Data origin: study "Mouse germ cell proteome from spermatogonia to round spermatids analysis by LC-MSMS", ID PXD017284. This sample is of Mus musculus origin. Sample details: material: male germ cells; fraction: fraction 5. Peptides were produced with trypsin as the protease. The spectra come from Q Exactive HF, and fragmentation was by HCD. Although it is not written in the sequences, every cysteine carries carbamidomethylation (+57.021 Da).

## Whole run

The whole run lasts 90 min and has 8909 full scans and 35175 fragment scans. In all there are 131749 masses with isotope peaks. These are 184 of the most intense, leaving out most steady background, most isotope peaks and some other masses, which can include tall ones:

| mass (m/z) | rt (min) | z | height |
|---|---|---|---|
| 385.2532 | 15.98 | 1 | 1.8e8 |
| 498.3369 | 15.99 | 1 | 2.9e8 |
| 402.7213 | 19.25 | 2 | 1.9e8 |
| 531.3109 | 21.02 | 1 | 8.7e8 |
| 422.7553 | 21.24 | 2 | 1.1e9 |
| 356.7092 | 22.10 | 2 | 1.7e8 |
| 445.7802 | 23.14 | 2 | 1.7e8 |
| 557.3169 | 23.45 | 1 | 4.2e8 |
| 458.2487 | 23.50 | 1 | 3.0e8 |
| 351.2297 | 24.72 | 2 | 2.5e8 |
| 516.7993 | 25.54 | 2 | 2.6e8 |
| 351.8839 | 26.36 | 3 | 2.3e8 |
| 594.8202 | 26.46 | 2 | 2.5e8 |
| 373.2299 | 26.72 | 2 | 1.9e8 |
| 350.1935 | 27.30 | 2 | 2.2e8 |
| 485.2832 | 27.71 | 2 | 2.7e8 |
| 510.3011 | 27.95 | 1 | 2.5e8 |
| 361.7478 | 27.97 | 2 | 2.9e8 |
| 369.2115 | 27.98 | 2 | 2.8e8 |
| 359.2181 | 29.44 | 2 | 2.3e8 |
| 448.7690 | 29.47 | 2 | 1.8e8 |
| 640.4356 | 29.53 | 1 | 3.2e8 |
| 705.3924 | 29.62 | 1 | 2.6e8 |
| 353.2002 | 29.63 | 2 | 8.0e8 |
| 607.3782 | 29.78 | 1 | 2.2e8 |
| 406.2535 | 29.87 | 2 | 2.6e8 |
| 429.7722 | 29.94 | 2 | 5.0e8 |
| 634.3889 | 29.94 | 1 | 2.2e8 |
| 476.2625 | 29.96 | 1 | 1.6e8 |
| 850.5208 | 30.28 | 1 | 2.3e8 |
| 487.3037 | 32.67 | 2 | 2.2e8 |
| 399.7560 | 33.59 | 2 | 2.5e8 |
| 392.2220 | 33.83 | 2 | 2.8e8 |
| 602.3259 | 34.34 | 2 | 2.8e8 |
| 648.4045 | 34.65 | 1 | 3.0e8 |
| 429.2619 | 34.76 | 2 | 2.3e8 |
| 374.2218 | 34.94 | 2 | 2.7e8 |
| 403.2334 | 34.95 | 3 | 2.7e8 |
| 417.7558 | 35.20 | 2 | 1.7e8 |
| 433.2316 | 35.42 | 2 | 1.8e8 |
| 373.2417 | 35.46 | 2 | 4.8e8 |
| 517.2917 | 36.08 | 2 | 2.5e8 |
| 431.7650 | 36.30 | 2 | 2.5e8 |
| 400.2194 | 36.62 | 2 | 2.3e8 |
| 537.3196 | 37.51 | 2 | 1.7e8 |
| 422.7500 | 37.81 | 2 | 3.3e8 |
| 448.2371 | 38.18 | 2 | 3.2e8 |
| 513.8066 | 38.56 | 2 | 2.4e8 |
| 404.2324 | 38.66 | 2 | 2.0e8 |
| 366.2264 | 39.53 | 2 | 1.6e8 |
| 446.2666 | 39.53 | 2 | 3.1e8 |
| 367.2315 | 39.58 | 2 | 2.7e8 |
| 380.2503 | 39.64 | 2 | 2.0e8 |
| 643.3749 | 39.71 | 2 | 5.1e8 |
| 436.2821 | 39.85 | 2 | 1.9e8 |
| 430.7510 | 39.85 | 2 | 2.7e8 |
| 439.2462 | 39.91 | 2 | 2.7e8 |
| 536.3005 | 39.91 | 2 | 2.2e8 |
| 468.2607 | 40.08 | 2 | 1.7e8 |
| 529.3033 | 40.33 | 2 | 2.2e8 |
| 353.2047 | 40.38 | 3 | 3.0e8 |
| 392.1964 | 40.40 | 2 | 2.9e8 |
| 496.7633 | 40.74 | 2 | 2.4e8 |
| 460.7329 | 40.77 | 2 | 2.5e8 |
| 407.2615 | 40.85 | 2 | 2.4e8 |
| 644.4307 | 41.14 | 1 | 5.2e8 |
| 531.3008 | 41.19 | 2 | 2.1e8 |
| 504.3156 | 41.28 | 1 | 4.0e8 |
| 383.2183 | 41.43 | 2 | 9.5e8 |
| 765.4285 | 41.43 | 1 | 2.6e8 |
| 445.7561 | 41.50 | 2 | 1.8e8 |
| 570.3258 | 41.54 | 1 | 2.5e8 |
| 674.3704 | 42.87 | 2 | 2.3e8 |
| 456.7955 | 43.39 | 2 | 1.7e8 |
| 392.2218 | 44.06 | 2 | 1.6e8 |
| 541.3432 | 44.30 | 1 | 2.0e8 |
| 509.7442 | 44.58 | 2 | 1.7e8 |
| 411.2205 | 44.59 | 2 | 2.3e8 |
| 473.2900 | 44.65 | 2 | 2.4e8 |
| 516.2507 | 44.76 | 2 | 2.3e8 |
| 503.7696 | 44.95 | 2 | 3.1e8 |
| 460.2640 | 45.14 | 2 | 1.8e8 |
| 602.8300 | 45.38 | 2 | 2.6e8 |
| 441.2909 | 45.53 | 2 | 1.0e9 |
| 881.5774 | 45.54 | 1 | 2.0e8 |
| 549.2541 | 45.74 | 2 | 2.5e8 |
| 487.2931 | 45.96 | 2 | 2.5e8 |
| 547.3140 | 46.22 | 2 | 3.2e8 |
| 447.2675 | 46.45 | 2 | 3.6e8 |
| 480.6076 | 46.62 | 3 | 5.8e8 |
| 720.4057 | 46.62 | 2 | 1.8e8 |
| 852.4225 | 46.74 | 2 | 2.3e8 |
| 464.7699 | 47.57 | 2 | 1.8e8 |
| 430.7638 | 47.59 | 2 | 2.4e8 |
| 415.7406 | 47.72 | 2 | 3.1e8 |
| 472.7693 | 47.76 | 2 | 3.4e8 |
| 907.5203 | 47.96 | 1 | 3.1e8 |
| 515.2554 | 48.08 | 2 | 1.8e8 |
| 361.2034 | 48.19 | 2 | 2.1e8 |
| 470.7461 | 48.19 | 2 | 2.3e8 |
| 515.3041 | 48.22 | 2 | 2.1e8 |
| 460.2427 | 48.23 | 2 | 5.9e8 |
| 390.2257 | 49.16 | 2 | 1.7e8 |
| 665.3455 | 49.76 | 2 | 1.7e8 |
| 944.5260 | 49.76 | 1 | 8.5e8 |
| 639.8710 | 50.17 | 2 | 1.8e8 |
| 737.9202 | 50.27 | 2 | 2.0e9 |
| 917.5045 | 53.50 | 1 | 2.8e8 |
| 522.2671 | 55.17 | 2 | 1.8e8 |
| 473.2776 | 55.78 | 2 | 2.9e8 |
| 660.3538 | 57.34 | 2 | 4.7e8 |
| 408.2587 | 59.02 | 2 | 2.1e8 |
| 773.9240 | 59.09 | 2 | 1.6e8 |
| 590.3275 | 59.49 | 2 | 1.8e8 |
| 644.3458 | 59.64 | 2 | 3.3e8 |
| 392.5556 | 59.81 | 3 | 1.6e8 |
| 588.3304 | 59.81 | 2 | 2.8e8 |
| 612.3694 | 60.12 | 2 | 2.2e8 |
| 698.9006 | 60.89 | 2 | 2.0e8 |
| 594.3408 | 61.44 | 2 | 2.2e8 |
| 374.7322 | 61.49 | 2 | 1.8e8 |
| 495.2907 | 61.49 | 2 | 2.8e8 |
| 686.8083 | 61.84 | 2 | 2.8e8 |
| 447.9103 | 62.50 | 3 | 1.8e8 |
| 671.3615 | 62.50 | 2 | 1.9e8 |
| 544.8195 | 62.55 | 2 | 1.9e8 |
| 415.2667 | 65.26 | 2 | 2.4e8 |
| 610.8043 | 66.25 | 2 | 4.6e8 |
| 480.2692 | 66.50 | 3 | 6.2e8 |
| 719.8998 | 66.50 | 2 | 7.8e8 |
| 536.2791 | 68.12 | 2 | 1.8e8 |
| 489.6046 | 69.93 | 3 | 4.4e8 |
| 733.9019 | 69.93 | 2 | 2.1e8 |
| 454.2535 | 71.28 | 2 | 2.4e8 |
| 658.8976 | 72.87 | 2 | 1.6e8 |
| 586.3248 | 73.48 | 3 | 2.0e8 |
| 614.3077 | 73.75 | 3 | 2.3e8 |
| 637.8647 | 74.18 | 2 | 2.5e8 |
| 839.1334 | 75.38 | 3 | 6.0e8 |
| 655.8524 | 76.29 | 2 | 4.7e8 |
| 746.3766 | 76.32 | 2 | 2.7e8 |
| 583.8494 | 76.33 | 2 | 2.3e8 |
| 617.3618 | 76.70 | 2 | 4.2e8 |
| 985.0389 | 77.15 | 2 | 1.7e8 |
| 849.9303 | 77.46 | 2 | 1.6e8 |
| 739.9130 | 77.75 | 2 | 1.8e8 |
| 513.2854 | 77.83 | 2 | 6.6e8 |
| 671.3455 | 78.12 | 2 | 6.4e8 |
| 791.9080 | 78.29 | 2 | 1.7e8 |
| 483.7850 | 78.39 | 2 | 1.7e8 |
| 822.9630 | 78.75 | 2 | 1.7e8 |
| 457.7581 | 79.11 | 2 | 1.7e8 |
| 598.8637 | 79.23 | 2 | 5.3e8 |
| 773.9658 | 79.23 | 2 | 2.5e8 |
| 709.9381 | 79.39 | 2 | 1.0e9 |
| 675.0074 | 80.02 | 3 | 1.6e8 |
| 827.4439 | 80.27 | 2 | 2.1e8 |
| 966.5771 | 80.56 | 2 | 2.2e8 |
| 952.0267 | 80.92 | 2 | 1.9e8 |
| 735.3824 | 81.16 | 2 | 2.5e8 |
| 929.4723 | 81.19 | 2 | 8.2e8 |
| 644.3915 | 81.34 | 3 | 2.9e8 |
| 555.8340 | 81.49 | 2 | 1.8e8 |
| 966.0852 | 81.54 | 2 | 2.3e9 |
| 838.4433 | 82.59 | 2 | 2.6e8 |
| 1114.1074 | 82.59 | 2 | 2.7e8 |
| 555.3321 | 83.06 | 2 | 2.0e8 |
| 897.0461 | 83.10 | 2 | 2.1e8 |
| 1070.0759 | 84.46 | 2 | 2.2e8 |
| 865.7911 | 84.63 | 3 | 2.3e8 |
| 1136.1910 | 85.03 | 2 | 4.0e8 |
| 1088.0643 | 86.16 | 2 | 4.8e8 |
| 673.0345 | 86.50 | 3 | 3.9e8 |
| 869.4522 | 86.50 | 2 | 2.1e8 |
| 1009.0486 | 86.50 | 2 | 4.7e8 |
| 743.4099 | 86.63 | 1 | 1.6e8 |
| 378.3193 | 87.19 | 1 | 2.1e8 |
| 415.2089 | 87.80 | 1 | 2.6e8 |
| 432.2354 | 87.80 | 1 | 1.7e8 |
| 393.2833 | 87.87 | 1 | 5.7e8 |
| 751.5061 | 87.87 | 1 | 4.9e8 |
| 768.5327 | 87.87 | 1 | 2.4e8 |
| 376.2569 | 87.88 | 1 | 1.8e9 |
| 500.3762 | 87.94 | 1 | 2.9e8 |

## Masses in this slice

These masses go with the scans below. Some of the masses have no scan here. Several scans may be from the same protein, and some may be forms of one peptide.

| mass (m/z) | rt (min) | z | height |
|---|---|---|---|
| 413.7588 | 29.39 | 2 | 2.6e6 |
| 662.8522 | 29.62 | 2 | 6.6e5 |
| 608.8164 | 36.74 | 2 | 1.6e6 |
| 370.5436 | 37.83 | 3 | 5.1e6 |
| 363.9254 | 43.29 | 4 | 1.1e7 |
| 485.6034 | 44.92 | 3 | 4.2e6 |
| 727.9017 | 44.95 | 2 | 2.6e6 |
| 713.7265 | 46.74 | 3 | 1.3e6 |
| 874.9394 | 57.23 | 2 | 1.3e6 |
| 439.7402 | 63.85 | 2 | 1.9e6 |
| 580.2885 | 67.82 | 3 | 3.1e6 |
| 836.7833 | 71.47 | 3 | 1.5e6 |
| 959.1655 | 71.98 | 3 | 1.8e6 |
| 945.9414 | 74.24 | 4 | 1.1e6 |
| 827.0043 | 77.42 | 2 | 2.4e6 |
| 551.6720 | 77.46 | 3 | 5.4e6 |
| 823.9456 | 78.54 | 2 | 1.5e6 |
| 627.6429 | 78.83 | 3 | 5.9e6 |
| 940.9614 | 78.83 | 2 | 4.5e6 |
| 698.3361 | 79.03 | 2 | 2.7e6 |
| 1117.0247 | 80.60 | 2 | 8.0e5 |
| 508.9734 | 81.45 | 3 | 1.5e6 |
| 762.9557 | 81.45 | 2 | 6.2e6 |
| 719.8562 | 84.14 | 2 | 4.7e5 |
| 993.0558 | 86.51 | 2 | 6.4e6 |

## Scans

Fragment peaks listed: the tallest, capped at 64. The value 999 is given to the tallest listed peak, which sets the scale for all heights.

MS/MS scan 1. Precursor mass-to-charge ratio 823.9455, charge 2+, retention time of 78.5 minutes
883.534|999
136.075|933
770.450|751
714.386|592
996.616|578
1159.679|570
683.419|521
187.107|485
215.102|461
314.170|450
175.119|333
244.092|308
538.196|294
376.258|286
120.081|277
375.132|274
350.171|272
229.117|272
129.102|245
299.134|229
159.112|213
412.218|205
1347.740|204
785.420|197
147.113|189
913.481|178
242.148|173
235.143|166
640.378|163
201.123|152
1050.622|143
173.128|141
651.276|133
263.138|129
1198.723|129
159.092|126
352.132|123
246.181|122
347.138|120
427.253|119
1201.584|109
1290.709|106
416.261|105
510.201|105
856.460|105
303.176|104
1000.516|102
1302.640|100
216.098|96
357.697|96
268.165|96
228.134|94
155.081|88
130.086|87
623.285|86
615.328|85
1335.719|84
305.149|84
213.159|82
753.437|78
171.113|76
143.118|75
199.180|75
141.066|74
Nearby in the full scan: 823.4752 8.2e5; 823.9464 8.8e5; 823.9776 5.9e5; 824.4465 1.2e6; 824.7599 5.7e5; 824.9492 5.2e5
Matched peaks:
y1 +R 175.119
y2 +Q 303.176
y3 +L 416.261
y6 +PAV 683.419
y7 +S 770.450
y8 +L 883.534
y9 +I 996.616
y10 +Y 1159.679
y11 +M 1290.709
y12 +G 1347.740
b2 +IN(+0.98) 229.117
b6 651.276
a2 201.123
a6 623.285
internal-AV-28 143.118
internal-AV 171.113
internal-VL 213.159
internal-LQ 242.148
internal-N(+0.98)AG 244.092
internal-PAV 268.165
internal-GMY 352.132
internal-N(+0.98)AGM 375.132
Y immonium 136.075
First choice: IN(+0.98)AGMYILSPAVLQR, very strong, 98%

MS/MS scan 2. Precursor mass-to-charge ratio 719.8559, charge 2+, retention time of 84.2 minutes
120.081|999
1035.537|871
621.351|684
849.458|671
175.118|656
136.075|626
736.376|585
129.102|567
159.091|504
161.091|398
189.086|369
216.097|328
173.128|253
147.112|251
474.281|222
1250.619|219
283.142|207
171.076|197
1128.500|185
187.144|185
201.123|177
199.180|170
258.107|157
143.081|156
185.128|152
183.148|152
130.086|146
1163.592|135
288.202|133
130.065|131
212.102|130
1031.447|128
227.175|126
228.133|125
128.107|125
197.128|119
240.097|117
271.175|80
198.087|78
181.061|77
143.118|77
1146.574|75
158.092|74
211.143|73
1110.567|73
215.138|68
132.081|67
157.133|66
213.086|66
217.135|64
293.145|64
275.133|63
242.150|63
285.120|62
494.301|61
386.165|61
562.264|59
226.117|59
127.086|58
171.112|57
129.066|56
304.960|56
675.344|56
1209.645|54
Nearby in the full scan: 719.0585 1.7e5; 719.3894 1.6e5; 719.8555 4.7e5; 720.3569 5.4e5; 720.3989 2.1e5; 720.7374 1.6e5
Matched peaks:
y1 +R 175.118
y2 +L 288.202
y3 +W 474.281
y4 +F 621.351
y5 +D 736.376
y6 +L 849.458
y7 +W 1035.537
y8 +Q 1163.592
y9 +S 1250.619
b2 +TS 189.086
y1-17 158.092
y2-17 271.175
y8-17 1146.574
b2-18 171.076
b3-18 258.107
b4-18 386.165
a2 161.091
internal-SQ-18 198.087
internal-SQ 216.097
internal-WLDF 562.264
F immonium 120.081
W immonium 159.091
First choice: TSSQWLDFWLR, very strong, 99%

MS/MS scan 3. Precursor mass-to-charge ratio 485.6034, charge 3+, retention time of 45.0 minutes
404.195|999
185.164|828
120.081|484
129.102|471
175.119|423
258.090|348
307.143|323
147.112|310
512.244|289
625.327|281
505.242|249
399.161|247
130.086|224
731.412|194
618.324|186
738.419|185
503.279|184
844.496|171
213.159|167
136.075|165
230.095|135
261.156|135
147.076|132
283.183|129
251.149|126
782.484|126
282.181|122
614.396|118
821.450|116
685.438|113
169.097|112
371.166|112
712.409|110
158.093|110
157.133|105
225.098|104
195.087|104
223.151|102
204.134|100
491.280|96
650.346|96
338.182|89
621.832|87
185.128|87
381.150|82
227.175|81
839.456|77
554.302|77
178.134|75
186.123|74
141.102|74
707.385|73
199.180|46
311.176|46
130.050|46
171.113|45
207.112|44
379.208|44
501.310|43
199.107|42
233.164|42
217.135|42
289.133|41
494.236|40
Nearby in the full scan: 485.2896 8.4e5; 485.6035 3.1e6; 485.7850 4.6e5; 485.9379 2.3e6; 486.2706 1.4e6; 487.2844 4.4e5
Matched peaks:
y1 +K 147.112
y2 +C 307.143
y3 +P 404.195
y4 +T 505.242
y5 +L 618.324
y6 +L 731.412
y7 +L 844.496
y8(2+) +H 491.280
y11(2+) +SSS 621.832
b2 +VL 213.159
y1-18 129.102
y1-17 130.086
y2-18 289.133
b3-18 282.181
a2 185.164
internal-SHL 338.182
internal-SSSH 399.161
First choice: VLSSSHLLLTPCK, very strong, 99%

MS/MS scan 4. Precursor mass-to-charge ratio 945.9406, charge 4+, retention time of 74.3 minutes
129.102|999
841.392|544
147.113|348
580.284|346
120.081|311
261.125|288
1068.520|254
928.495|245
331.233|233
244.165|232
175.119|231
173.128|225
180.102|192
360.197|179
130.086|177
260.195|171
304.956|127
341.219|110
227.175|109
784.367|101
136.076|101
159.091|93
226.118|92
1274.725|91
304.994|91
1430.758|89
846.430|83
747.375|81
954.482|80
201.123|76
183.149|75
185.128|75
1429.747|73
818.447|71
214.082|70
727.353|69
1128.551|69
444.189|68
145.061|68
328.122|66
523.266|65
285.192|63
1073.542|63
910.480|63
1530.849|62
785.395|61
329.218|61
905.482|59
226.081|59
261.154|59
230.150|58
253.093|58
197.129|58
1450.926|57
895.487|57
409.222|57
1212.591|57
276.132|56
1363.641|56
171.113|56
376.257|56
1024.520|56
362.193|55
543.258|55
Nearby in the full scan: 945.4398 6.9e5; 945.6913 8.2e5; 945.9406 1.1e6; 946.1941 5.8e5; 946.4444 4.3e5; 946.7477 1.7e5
Matched peaks: none made
First choice: no confident match

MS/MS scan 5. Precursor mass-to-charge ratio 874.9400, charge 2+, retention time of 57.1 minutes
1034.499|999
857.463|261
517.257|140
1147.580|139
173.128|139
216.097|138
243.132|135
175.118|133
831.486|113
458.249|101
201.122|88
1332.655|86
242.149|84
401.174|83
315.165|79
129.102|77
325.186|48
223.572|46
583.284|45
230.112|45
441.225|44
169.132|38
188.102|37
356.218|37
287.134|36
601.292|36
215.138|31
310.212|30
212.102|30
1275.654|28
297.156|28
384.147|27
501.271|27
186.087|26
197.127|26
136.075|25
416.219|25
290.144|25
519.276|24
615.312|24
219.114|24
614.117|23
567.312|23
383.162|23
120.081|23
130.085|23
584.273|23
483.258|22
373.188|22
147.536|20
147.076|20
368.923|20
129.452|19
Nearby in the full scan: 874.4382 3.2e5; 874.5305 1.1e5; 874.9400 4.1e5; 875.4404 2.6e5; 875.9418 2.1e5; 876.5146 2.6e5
Matched peaks:
y1 +R 175.118
y3 +PW 458.249
y9 1034.499
y10 +I 1147.580
y11 +Q 1275.654
y12 +G 1332.655
b2 +TV 201.122
b3 +N 315.165
b6 +TGQ 601.292
y3-17 441.225
b3-18 297.156
b6-18 583.284
a2 173.128
internal-GQ 186.087
internal-NT-28 188.102
internal-ASA-18 212.102
internal-NT 216.097
internal-ASA 230.112
internal-QI 242.149
internal-TGQ 287.134
internal-NTGQ 401.174
Y immonium 136.075
First choice: TVNTGQIPASASYPWR picked at isotope +1, very strong, 99%

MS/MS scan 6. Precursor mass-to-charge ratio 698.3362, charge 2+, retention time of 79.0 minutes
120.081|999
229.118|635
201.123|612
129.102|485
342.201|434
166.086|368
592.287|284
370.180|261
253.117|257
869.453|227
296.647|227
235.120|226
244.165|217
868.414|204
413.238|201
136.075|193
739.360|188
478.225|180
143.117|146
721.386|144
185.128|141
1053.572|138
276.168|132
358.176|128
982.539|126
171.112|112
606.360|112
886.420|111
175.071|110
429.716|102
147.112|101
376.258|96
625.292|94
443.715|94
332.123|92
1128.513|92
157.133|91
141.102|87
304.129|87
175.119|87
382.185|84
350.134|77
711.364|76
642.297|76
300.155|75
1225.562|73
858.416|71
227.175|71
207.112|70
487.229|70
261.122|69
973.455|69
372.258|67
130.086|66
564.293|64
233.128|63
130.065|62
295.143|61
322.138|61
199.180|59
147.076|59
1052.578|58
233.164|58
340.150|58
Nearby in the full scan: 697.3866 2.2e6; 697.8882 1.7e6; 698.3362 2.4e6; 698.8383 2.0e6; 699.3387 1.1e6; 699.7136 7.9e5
Matched peaks:
y1 +F 166.086
y2 +S 253.117
y3 +S 340.150
y9 1128.513
y10 +P 1225.562
b2 +VA 171.112
y3-18 322.138
a2 143.117
internal-PPY 358.176
internal-PHF 382.185
internal-PPYPH 592.287
internal-PYPHF 642.297
F immonium 120.081
Y immonium 136.075
First choice: VAPPYPHFFSSF, moderate, 80%; else other, very weak, 20%

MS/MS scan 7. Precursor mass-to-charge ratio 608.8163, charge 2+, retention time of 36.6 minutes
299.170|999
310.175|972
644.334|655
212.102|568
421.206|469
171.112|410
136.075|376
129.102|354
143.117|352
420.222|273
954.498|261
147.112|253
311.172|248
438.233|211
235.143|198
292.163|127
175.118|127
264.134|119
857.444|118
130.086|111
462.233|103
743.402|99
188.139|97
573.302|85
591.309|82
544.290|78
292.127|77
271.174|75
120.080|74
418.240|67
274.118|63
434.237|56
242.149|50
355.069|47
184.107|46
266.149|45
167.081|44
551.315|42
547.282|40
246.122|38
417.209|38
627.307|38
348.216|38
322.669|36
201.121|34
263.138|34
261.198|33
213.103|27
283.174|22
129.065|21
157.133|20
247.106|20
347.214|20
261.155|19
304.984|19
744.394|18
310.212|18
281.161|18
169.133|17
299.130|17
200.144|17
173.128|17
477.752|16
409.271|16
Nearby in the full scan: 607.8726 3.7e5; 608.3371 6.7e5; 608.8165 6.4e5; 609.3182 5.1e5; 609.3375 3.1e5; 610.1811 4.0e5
Matched peaks:
y1 +R 175.118
y4 +GSV 418.240
y5 +E 547.282
y6 +P 644.334
y6(2+) 322.669
y7 +V 743.402
y8 +N 857.444
y9 +P 954.498
y9(2+) 477.752
b2 +YV 263.138
b5 +PNV 573.302
y6-17 627.307
y8-18(2+) 420.222
a2 235.143
internal-VPN 311.172
Y immonium 136.075
First choice: YVPNVPEGSVR, very strong, 99%

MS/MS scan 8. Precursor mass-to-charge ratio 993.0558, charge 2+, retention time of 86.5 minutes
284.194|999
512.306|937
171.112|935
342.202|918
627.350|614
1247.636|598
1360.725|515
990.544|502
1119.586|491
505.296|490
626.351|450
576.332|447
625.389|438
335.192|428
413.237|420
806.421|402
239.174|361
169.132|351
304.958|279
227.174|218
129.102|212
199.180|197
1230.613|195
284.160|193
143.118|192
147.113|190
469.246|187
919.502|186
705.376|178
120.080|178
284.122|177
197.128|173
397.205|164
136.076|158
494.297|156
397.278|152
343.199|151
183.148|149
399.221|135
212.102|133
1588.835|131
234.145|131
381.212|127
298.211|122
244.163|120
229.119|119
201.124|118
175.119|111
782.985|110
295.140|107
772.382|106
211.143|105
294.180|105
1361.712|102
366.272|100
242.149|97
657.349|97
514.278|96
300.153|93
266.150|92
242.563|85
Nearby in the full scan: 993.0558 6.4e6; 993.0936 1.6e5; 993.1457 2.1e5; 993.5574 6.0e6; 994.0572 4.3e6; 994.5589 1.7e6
Matched peaks:
y1 +K 147.113
y2 +S 234.145
y3 +T 335.192
y5 +GL 505.296
y6 +A 576.332
y7 +E 705.376
y8 +T 806.421
y9 +L 919.502
y10 +A 990.544
y11 +E 1119.586
y12 +Q 1247.636
y13 +L 1360.725
y15 +DL 1588.835
b2 +AV 171.112
b3 +I 284.194
b4 +L 397.278
b5 +D 512.306
b6 +L 625.389
y1-18 129.102
y12-17 1230.613
b5-18 494.297
a2 143.118
internal-IL-28 199.180
internal-LD-28 201.124
internal-IL 227.174
internal-LD 229.119
internal-LQ 242.149
internal-ILD 342.202
First choice: AVILDLLQEALTEAGLTSK, very strong, 99%

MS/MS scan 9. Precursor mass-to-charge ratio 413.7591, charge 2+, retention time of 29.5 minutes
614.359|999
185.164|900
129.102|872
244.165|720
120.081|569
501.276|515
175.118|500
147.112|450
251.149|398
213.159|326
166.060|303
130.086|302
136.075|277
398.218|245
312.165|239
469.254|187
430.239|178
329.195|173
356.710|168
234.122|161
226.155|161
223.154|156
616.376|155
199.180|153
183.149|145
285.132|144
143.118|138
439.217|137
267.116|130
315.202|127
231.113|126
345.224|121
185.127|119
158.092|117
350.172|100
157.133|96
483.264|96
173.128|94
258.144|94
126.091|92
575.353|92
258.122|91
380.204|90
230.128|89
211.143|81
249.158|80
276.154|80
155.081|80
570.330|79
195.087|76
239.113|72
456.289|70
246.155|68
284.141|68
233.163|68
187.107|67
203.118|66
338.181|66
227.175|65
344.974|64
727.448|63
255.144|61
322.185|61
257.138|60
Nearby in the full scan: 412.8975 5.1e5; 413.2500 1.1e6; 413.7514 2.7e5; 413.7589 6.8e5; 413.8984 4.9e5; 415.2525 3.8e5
Matched peaks:
y1 +R 175.118
y3 +PG 329.195
y4 +T 430.239
y5 +A 501.276
y6 +I 614.359
y7 +I 727.448
b2 +VI 213.159
y1-17 158.092
y3-17 312.165
y5-18 483.264
a2 185.164
First choice: VIIATPGR, very strong, 99%

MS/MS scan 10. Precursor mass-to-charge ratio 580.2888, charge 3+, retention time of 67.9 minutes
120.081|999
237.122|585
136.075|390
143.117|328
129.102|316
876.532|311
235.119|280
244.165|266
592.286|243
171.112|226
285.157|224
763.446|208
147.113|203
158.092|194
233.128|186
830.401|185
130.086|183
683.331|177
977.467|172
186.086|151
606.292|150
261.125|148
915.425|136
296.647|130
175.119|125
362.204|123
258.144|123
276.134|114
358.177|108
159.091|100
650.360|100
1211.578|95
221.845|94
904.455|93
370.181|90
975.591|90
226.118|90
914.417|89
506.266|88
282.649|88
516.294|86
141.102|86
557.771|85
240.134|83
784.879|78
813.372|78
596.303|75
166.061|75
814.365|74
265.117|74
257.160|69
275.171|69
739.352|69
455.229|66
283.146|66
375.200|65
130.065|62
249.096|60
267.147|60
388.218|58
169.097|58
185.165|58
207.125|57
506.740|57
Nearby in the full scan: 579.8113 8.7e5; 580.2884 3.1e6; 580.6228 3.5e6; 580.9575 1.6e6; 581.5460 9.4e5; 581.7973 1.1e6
Matched peaks:
y1 +K 147.113
y2 +Q 275.171
y3 +S 362.204
y5 +SF 596.303
y6 +S 683.331
y7 +F 830.401
y8 +F 977.467
y9(2+) +H 557.771
y10 +P 1211.578
y10(2+) 606.292
y13(2+) +PPY 784.879
b2 +VA 171.112
b8(2+) 455.229
y1-18 129.102
y1-17 130.086
y2-18 257.160
y2-17 258.144
y7-17 813.372
a2 143.117
internal-PPY 358.177
internal-PPYPH 592.286
internal-PPYPHF 739.352
F immonium 120.081
Y immonium 136.075
First choice: VAPPYPHFFSSFSQK, very strong, 99%

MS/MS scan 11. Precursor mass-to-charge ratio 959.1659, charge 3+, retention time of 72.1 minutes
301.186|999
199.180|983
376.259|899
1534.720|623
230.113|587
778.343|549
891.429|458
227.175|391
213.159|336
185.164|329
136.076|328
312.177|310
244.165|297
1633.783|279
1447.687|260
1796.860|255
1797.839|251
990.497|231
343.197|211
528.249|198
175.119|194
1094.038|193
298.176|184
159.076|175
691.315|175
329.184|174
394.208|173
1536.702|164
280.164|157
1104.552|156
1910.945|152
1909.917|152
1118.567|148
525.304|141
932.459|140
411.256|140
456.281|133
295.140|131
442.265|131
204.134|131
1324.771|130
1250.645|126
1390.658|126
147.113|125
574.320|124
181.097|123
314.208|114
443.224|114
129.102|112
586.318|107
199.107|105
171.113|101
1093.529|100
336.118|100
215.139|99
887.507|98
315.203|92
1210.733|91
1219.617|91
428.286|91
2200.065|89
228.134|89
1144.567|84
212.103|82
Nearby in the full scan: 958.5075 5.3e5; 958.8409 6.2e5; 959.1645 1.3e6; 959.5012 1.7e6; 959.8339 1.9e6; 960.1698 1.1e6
Matched peaks:
y1 +R 175.119
y2 +H 312.177
y4 +SE 528.249
y5 +Y 691.315
y6 +S 778.343
y7 +I 891.429
y8 +V 990.497
y9 +Q 1118.567
y10 +T 1219.617
y12 +GN 1390.658
y13 +G 1447.687
y14 +S 1534.720
y15 +V 1633.783
y16 +Y 1796.860
y17 +L 1909.917
b2 +LI 227.175
b5 +TGA 456.281
a2 199.180
a5 428.286
internal-TG 159.076
internal-AV 171.113
internal-PT-18 181.097
internal-VL-28 185.164
internal-PT 199.107
internal-NP 212.103
internal-VL 213.159
internal-IT 215.139
internal-QV 228.134
internal-TQ 230.113
internal-PTV-18 280.164
internal-PTV 298.176
internal-TVL 314.208
internal-ITGA 343.197
internal-PTVL 411.256
internal-TQVI 442.265
internal-NTQV 443.224
internal-PTVLY 574.320
Y immonium 136.076
First choice: LITGAVNPTVLYVSGGNTQVISYSEHR, very strong, 99%

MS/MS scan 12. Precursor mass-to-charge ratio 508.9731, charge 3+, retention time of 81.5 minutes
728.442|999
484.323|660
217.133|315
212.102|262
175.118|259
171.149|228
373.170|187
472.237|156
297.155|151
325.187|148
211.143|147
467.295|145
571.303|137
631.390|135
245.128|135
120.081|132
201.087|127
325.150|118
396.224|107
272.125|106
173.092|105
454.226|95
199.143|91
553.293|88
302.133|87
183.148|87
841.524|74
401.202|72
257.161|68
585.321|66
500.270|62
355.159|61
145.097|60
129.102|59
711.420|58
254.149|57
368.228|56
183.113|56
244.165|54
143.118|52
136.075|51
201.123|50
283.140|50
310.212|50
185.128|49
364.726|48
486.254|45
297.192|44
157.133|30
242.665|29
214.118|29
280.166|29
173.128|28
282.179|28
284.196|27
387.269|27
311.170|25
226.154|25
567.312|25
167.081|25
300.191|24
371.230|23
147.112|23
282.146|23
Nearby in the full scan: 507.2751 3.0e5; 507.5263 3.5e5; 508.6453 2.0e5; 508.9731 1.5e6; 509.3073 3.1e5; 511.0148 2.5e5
Matched peaks:
y1 +R 175.118
y3 +LV 387.269
y4 +P 484.323
y4(2+) 242.665
y5 +F 631.390
y6 +P 728.442
y6(2+) 364.726
y7 +I 841.524
b2 +VV 199.143
b3 +T 300.191
b4 +A 371.230
b5 +E 500.270
b6 +A 571.303
y2-17 257.161
y4-17 467.295
y6-17 711.420
b3-18 282.179
b6-18 553.293
a2 171.149
internal-TA-28 145.097
internal-AI-28 157.133
internal-TA 173.092
internal-VT-28 173.128
internal-VT-18 183.113
internal-IP-28 183.148
internal-AI 185.128
internal-AE 201.087
internal-VT 201.123
internal-IP 211.143
internal-PF-28 217.133
internal-PF 245.128
internal-AEA 272.125
internal-TAE 302.133
internal-PLV 310.212
internal-TAEA 373.170
internal-VTAE 401.202
F immonium 120.081
First choice: VVTAEAIIPFPLVR, very strong, 99%

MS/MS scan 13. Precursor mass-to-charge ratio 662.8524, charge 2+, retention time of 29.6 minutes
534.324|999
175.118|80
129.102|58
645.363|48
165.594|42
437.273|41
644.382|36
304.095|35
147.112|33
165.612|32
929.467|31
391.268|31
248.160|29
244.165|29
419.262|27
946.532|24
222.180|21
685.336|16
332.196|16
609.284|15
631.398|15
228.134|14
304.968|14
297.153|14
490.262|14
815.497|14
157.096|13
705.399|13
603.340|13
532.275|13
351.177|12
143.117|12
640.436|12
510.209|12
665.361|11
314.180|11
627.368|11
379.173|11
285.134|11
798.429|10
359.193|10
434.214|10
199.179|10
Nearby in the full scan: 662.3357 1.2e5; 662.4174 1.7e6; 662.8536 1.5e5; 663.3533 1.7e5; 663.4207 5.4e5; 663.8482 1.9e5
Matched peaks:
y1 +K 147.112
y2 +T 248.160
y4 +NQ 490.262
y5 +L 603.340
y7 +VI 815.497
y8 +M 946.532
b4 379.173
b5 +M 510.209
b6 +V 609.284
y1-18 129.102
y3-17 359.193
a2 157.096
a4 351.177
First choice: SPGHMVILNQTK, strong, 90%

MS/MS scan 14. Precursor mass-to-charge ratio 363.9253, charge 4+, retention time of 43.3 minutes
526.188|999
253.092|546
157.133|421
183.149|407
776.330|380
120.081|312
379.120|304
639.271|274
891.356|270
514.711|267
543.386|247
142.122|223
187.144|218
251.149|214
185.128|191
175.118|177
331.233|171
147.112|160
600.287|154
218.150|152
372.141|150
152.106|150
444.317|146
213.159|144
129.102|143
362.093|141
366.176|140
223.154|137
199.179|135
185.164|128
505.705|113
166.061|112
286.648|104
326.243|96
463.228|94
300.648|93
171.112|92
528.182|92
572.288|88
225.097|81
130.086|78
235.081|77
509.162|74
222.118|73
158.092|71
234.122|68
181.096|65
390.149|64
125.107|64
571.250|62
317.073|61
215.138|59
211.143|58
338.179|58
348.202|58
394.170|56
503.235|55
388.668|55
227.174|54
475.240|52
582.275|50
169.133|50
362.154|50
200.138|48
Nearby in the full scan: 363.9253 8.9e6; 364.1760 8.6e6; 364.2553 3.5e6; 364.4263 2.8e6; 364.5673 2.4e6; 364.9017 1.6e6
Matched peaks: none made
First choice: not identified

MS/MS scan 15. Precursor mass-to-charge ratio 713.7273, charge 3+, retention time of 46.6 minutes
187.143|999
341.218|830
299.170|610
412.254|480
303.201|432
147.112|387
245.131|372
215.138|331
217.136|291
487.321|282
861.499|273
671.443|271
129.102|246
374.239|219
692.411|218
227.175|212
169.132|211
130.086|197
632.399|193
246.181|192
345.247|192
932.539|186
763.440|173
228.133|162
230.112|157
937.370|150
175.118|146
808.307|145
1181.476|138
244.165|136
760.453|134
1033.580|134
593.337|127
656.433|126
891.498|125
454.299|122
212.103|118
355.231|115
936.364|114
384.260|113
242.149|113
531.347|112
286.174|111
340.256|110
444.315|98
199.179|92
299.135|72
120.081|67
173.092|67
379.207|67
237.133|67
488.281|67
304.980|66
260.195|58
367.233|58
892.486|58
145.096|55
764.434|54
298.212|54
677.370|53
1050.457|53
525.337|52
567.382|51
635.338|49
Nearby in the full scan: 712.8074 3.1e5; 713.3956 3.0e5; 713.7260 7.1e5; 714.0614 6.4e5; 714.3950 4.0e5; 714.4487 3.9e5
Matched peaks:
y1 +K 147.112
y2 +V 246.181
y3 +V 345.247
y4 +V 444.315
y5 +S 531.347
y6 +T 632.399
y7 +Q 760.453
y8 +T 861.499
y9 +A 932.539
y10 +T 1033.580
b2 +TL 215.138
b5 +LQH 593.337
b6 +V 692.411
b7 +A 763.440
b8 +Q 891.498
y1-18 129.102
y1-17 130.086
a2 187.143
internal-SVV 286.174
internal-VVV 298.212
internal-VAQ 299.170
internal-LLQ 355.231
internal-LQH 379.207
First choice: TLLQHVAQSQTATQTSVVVK, very strong, 99%

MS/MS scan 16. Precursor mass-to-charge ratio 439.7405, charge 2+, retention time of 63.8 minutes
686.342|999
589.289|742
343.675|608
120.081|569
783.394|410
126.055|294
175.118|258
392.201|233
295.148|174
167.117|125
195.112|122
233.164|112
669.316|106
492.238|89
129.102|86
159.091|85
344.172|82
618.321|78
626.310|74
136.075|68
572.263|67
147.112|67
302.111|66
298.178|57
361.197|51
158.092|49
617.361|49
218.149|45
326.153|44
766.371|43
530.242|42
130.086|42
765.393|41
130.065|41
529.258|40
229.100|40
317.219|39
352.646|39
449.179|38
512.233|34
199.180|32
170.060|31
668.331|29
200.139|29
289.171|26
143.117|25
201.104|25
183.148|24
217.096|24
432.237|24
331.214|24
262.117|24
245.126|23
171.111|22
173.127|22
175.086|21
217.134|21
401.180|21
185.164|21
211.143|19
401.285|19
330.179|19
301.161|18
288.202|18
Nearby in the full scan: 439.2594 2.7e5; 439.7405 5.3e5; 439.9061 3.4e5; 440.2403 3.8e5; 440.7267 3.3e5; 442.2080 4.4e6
Matched peaks:
y1 +K 147.112
y2 +A 218.149
y3 +V 317.219
y4 +D 432.237
y5 +W 618.321
y6 +F 765.393
y1-18 129.102
y1-17 130.086
y2-18 200.139
a2 233.164
F immonium 120.081
W immonium 159.091
First choice: LFWDVAK, very strong, 99%

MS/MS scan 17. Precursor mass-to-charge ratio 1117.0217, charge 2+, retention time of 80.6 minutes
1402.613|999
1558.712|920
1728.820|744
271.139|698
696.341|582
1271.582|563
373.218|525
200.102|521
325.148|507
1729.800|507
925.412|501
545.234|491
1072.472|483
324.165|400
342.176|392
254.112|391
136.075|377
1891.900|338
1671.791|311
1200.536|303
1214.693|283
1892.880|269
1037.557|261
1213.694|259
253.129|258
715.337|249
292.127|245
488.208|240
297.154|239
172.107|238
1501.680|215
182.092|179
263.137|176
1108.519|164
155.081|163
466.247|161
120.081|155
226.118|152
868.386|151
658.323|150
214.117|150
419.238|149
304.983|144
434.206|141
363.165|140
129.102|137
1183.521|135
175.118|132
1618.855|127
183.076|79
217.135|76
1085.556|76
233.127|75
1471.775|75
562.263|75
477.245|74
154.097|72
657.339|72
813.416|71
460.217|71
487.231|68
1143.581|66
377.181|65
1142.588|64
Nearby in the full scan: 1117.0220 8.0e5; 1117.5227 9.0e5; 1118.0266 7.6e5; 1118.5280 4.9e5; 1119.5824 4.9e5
Matched peaks:
y2 +PF 263.137
y3 +R 419.238
y5 +NY 696.341
y7 +GD 868.386
y8 +G 925.412
y9 +F 1072.472
y10 +Q 1200.536
y11 +A 1271.582
y12 +M 1402.613
y13 +V 1501.680
y14 +G 1558.712
y15 +L 1671.791
y16 +G 1728.820
b2 +QA 200.102
b3 +A 271.139
b4 +A 342.176
b6 +YG 562.263
y10-17 1183.521
b2-18 182.092
b2-17 183.076
b3-18 253.129
b3-17 254.112
b4-18 324.165
b4-17 325.148
b5-18 487.231
b5-17 488.208
b6-17 545.234
b7-18 657.339
b7-17 658.323
b8-17 715.337
b9-18 813.416
a2 172.107
parent-17(2+) 1108.519
internal-AAA 214.117
internal-AYG 292.127
internal-AAYG 363.165
internal-AAAY 377.181
F immonium 120.081
Y immonium 136.075
First choice: QAAAYGLGVMAQFGGDNYRPF, very strong, 99%

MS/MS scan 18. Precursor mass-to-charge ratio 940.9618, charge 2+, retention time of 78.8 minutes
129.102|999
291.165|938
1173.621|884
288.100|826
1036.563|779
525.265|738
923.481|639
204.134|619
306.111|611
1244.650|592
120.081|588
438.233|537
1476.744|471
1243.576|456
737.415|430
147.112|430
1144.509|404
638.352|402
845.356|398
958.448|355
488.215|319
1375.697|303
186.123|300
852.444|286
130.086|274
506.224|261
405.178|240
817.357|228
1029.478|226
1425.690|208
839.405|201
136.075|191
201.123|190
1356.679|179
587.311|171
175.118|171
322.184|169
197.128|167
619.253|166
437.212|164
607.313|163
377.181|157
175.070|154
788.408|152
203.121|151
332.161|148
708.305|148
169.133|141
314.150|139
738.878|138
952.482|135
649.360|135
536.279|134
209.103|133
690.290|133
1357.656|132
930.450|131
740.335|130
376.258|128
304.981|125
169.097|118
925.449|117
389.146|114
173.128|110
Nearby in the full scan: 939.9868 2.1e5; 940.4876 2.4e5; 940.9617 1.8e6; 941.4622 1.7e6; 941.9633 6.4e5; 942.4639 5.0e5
Matched peaks:
y1 +K 147.112
y2 +G 204.134
y3 +S 291.165
y4 +F 438.233
y5 +S 525.265
y6 +L 638.352
y7 +V 737.415
y8 +D 852.444
y9 +A 923.481
y10 +L 1036.563
y11 +H 1173.621
y11(2+) 587.311
y12 +A 1244.650
y13 +M 1375.697
y14 +T 1476.744
y14(2+) 738.878
y15(2+) +V 788.408
b2 +SS 175.070
b3 +M 306.111
b4 +V 405.178
b5 +T 506.224
b7 +MA 708.305
b8 +H 845.356
b9 +L 958.448
b10 +A 1029.478
b11 +D 1144.509
b12 +V 1243.576
b16(2+) 839.405
y1-18 129.102
y1-17 130.086
y2-18 186.123
b3-18 288.100
b5-18 488.215
b6-18 619.253
b7-18 690.290
b14-18 1425.690
a4 377.181
a9 930.450
internal-VT-28 173.128
internal-VT 201.123
internal-AH 209.103
internal-MVT-18 314.150
internal-AHL 322.184
internal-MVT 332.161
internal-HLAD 437.212
F immonium 120.081
First choice: SSMVTMAHLADVLSFSGK, very strong, 99%

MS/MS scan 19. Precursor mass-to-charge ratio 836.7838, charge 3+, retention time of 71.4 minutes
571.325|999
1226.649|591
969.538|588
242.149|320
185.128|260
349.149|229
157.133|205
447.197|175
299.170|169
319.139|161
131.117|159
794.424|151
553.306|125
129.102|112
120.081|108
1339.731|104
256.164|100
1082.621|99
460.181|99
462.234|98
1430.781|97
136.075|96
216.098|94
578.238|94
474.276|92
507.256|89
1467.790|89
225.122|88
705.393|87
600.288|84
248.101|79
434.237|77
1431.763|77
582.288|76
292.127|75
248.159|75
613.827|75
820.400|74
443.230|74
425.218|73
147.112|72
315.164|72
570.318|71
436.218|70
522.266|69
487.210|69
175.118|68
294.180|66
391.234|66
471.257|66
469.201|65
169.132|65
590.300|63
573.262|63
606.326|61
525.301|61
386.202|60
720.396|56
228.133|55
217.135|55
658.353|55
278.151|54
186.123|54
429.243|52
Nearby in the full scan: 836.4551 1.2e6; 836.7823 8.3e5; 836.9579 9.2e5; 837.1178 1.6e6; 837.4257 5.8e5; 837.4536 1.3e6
Matched peaks:
y1 +K 147.112
y2 +T 248.159
y4 +GM 436.218
y5 +A 507.256
y6 +V 606.326
y7 +V 705.393
y12 1226.649
y12(2+) 613.827
y13 +L 1339.731
y15 +GA 1467.790
b2 +AL 185.128
b3 +A 256.164
b5 +TN 471.257
b6 +V 570.318
y1-18 129.102
a2 157.133
internal-VAG 228.133
internal-GAL 242.149
internal-TNV 315.164
internal-ATNV 386.202
internal-PSTHV 522.266
First choice: ALATNVLTGEAGALPSTHVVVAGMTK, very strong, 99%

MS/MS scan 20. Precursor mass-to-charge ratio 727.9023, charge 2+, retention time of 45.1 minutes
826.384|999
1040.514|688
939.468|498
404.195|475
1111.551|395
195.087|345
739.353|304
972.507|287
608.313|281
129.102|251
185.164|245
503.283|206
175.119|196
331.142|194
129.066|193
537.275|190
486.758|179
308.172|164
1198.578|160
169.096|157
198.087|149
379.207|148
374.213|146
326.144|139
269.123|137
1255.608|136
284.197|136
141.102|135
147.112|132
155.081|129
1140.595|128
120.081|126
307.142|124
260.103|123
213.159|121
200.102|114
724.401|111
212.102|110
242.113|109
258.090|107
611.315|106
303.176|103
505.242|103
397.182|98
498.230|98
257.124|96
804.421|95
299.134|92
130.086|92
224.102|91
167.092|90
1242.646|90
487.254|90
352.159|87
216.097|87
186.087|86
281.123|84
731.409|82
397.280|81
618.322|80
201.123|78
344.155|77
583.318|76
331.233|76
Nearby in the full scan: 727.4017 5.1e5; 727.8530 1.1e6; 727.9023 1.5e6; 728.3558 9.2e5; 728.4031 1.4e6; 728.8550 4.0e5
Same neutral mass as scan 3, in a different charge state and at about the same time. Recurring here: scan 3's b2, y1, y2, y3, y4, y5 and y6.
Matched peaks:
y1 +K 147.112
y2 +C 307.142
y3 +P 404.195
y4 +T 505.242
y5 +L 618.322
y6 +L 731.409
y11 1242.646
b2 +VL 213.159
b6 611.315
b7 +L 724.401
y1-18 129.102
y1-17 130.086
a2 185.164
a6 583.318
First choice: VLSSSHLLLTPCK, very strong, 99%
Likely also present: AGAGSATLSMAYAGAR, charge 2, m/z 727.85; its peaks: b2 129.066, y1 175.119, b3 200.102, b4 257.124, y3 303.176, b5 344.155, y4 374.213, y5 537.275, y6 608.313, y7 739.353, y8 826.384, y9 939.468, y10 1040.514, y11 1111.551, y12 1198.578, y13 1255.608

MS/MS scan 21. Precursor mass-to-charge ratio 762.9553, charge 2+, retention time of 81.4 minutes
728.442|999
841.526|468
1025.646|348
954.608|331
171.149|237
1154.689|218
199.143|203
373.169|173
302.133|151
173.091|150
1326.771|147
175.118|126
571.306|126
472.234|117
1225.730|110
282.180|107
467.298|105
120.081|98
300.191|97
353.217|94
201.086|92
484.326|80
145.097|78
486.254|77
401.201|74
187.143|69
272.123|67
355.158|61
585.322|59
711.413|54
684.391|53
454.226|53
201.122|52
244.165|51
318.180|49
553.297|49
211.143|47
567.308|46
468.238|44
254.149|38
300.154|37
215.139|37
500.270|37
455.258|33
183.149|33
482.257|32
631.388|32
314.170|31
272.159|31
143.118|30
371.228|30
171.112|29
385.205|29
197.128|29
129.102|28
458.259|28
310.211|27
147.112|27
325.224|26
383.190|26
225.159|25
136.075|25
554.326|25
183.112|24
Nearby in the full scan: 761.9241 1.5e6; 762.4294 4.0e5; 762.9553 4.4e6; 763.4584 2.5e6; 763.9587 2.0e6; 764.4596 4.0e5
The same neutral mass as scan 12, in a different charge state and at about the same time. The peaks in common include scan 12's b4, b5, b6, y1, y4, y5, y6 and y7.
Matched peaks:
y1 +R 175.118
y4 +PLV 484.326
y5 +F 631.388
y6 +P 728.442
y7 +I 841.526
y8 +I 954.608
y9 +A 1025.646
y10 +E 1154.689
y11 +A 1225.730
y12 +T 1326.771
b2 +VV 199.143
b3 +T 300.191
b4 +A 371.228
b5 +E 500.270
b6 +A 571.306
b7 +I 684.391
y4-17 467.298
y6-17 711.413
b3-18 282.180
b4-18 353.217
b5-18 482.257
b6-18 553.297
a2 171.149
internal-TA-28 145.097
internal-TA 173.091
internal-VT-18 183.112
internal-IP-28 183.149
internal-AE 201.086
internal-VT 201.122
internal-IP 211.143
internal-VTA-18 254.149
internal-AEA 272.123
internal-VTA 272.159
internal-TAE 302.133
internal-PLV 310.211
internal-EAI 314.170
internal-TAEA 373.169
internal-AEAI 385.205
internal-VTAE 401.201
F immonium 120.081
First choice: VVTAEAIIPFPLVR, very strong, 99%

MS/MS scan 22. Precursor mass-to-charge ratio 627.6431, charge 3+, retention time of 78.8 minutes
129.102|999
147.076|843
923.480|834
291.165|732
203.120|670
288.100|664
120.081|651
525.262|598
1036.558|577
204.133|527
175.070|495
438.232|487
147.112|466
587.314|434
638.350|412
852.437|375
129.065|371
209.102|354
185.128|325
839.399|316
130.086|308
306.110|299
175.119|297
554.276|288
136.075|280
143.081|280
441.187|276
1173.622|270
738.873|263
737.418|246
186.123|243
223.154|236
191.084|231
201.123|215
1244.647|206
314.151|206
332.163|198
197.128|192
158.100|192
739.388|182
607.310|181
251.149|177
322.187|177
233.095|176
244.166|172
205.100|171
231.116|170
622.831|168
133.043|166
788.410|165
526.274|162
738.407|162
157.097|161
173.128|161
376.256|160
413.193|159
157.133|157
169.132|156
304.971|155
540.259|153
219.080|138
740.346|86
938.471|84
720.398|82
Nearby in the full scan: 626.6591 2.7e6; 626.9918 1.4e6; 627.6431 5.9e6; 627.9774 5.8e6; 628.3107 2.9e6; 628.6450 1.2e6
Same neutral mass as scan 18, at another charge and at about the same time. Shared peaks include scan 18's y8, y9, y10, y11, y11(2+), y12, y14(2+) and y15(2+).
Matched peaks:
y1 +K 147.112
y2 +G 204.133
y3 +S 291.165
y4 +F 438.232
y5 +S 525.262
y6 +L 638.350
y7 +V 737.418
y8 +D 852.437
y9 +A 923.480
y10 +L 1036.558
y11 +H 1173.622
y11(2+) 587.314
y12 +A 1244.647
y12(2+) 622.831
y14(2+) +TM 738.873
y15(2+) +V 788.410
b2 +SS 175.070
b3 +M 306.110
b16(2+) 839.399
y1-18 129.102
y1-17 130.086
y2-18 186.123
b3-18 288.100
a2 147.076
internal-LA-28 157.133
internal-VT-28 173.128
internal-LA 185.128
internal-SM-28 191.084
internal-VT 201.123
internal-MV-28 203.120
internal-TM-28 205.100
internal-AH 209.102
internal-SM 219.080
internal-HL-28 223.154
internal-MV 231.116
internal-TM 233.095
internal-HL 251.149
internal-MVT-18 314.151
internal-AHL 322.187
internal-MVT 332.163
internal-TMAH 441.187
F immonium 120.081
First choice: SSMVTMAHLADVLSFSGK, very strong, 99%

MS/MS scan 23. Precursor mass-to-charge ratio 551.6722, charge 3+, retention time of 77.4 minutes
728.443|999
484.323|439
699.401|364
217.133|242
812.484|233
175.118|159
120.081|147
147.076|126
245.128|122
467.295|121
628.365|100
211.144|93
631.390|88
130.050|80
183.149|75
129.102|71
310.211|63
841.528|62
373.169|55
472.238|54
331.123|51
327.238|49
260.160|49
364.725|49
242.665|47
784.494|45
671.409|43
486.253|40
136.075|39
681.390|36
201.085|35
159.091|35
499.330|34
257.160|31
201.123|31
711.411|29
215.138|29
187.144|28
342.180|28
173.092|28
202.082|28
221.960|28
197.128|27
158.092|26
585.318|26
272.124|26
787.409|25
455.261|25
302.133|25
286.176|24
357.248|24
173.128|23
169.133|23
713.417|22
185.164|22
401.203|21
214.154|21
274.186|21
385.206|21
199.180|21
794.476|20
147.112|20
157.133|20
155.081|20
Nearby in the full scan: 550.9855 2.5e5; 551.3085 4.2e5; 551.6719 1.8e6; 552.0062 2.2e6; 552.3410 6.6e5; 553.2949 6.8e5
Relative to scan 12, the neutral mass is about 128.10 Da heavier. Recurring here: scan 12's y1, y4, y4(2+), y5, y6, y6(2+) and y7. Moved by the same mass: scan 12's b2 to 327.238 (b3 here), b5 to 628.365 (b6 here), b6 to 699.401 (b7 here).
Matched peaks:
y1 +R 175.118
y2 +V 274.186
y4 +PL 484.323
y4(2+) 242.665
y5 +F 631.390
y6 +P 728.443
y6(2+) 364.725
y7 +I 841.528
b3 +KVV 327.238
b6 +TAE 628.365
b7 +A 699.401
b8 +I 812.484
y1-17 158.092
y2-17 257.160
y4-17 467.295
y6-17 711.411
b2-17 211.144
b3-17 310.211
b7-18 681.390
b8-18 794.476
a7 671.409
a8 784.494
internal-TA-18 155.081
internal-TA 173.092
internal-VT-28 173.128
internal-AE 201.085
internal-VT 201.123
internal-PF-28 217.133
internal-PF 245.128
internal-AEA 272.124
internal-TAE 302.133
internal-PFP 342.180
internal-TAEA 373.169
internal-AEAI 385.206
internal-VTAE 401.203
internal-IPFP 455.261
F immonium 120.081
First choice: KVVTAEAIIPFPLVR, very strong, 99%

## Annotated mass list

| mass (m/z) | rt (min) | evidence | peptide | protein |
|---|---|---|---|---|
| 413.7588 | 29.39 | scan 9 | VIIATPGR | Ddx59 |
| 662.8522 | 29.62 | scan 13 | SPGHMVILNQTK | Sltm |
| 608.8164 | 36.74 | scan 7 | YVPNVPEGSVR | Rabgap1l |
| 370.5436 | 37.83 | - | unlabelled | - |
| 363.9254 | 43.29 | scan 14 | unlabelled | - |
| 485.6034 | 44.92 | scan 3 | VLSSSHLLLTPCK | Msto1 |
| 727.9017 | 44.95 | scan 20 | VLSSSHLLLTPCK | Msto1 |
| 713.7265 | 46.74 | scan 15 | TLLQHVAQSQTATQTSVVVK | Emsy |
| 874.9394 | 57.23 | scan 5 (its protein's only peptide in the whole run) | TVNTGQIPASASYPWR picked at isotope +1 | Spata22 (rests on one peptide) |
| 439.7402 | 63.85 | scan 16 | LFWDVAK | Ddx59 |
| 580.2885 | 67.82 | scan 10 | VAPPYPHFFSSFSQK | Msto1 |
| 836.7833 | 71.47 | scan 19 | ALATNVLTGEAGALPSTHVVVAGMTK | Emsy |
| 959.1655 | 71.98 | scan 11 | LITGAVNPTVLYVSGGNTQVISYSEHR | Osgep |
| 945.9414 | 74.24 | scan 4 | unlabelled | - |
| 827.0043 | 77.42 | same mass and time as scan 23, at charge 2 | KVVTAEAIIPFPLVR | Msto1 |
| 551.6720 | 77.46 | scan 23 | KVVTAEAIIPFPLVR | Msto1 |
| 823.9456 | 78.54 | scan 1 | IN(+0.98)AGMYILSPAVLQR | Gmppb |
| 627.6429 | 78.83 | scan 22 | SSMVTMAHLADVLSFSGK | Msto1 |
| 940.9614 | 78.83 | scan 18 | SSMVTMAHLADVLSFSGK | Msto1 |
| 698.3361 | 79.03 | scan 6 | VAPPYPHFFSSF (uncertain) | Msto1, if the peptide is right |
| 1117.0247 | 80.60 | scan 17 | QAAAYGLGVMAQFGGDNYRPF | Ipo5 |
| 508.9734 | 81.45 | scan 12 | VVTAEAIIPFPLVR | Msto1 |
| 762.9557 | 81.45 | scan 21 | VVTAEAIIPFPLVR | Msto1 |
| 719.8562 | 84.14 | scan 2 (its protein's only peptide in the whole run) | TSSQWLDFWLR | Polg2 (rests on one peptide) |
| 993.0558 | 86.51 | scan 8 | AVILDLLQEALTEAGLTSK | a variant or close relative of Osgep |

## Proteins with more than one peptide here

- Scans 3, 10, 12, 18, 20, 21, 22 and 23: 5 peptides of Protein misato homolog 1 (Msto1, Q2YDW2). These scans cover residues 334-366 and 447-474 of its 556 residues. Scan 6 may belong here too.
- Scans 8 and 11: 2 peptides of tRNA N6-adenosine threonylcarbamoyltransferase (Osgep, Q8BWU5) or of its close relatives.
- Scans 9 and 16: 2 peptides of Probable ATP-dependent RNA helicase DDX59 (Ddx59, Q9DBN9). These scans cover residues 325-332 and 556-562 of its 619 residues.
- Scans 15 and 19: 2 peptides of BRCA2-interacting transcriptional repressor EMSY (Emsy, Q8BMB0). These scans cover residues 818-837 and 1123-1148 of its 1264 residues.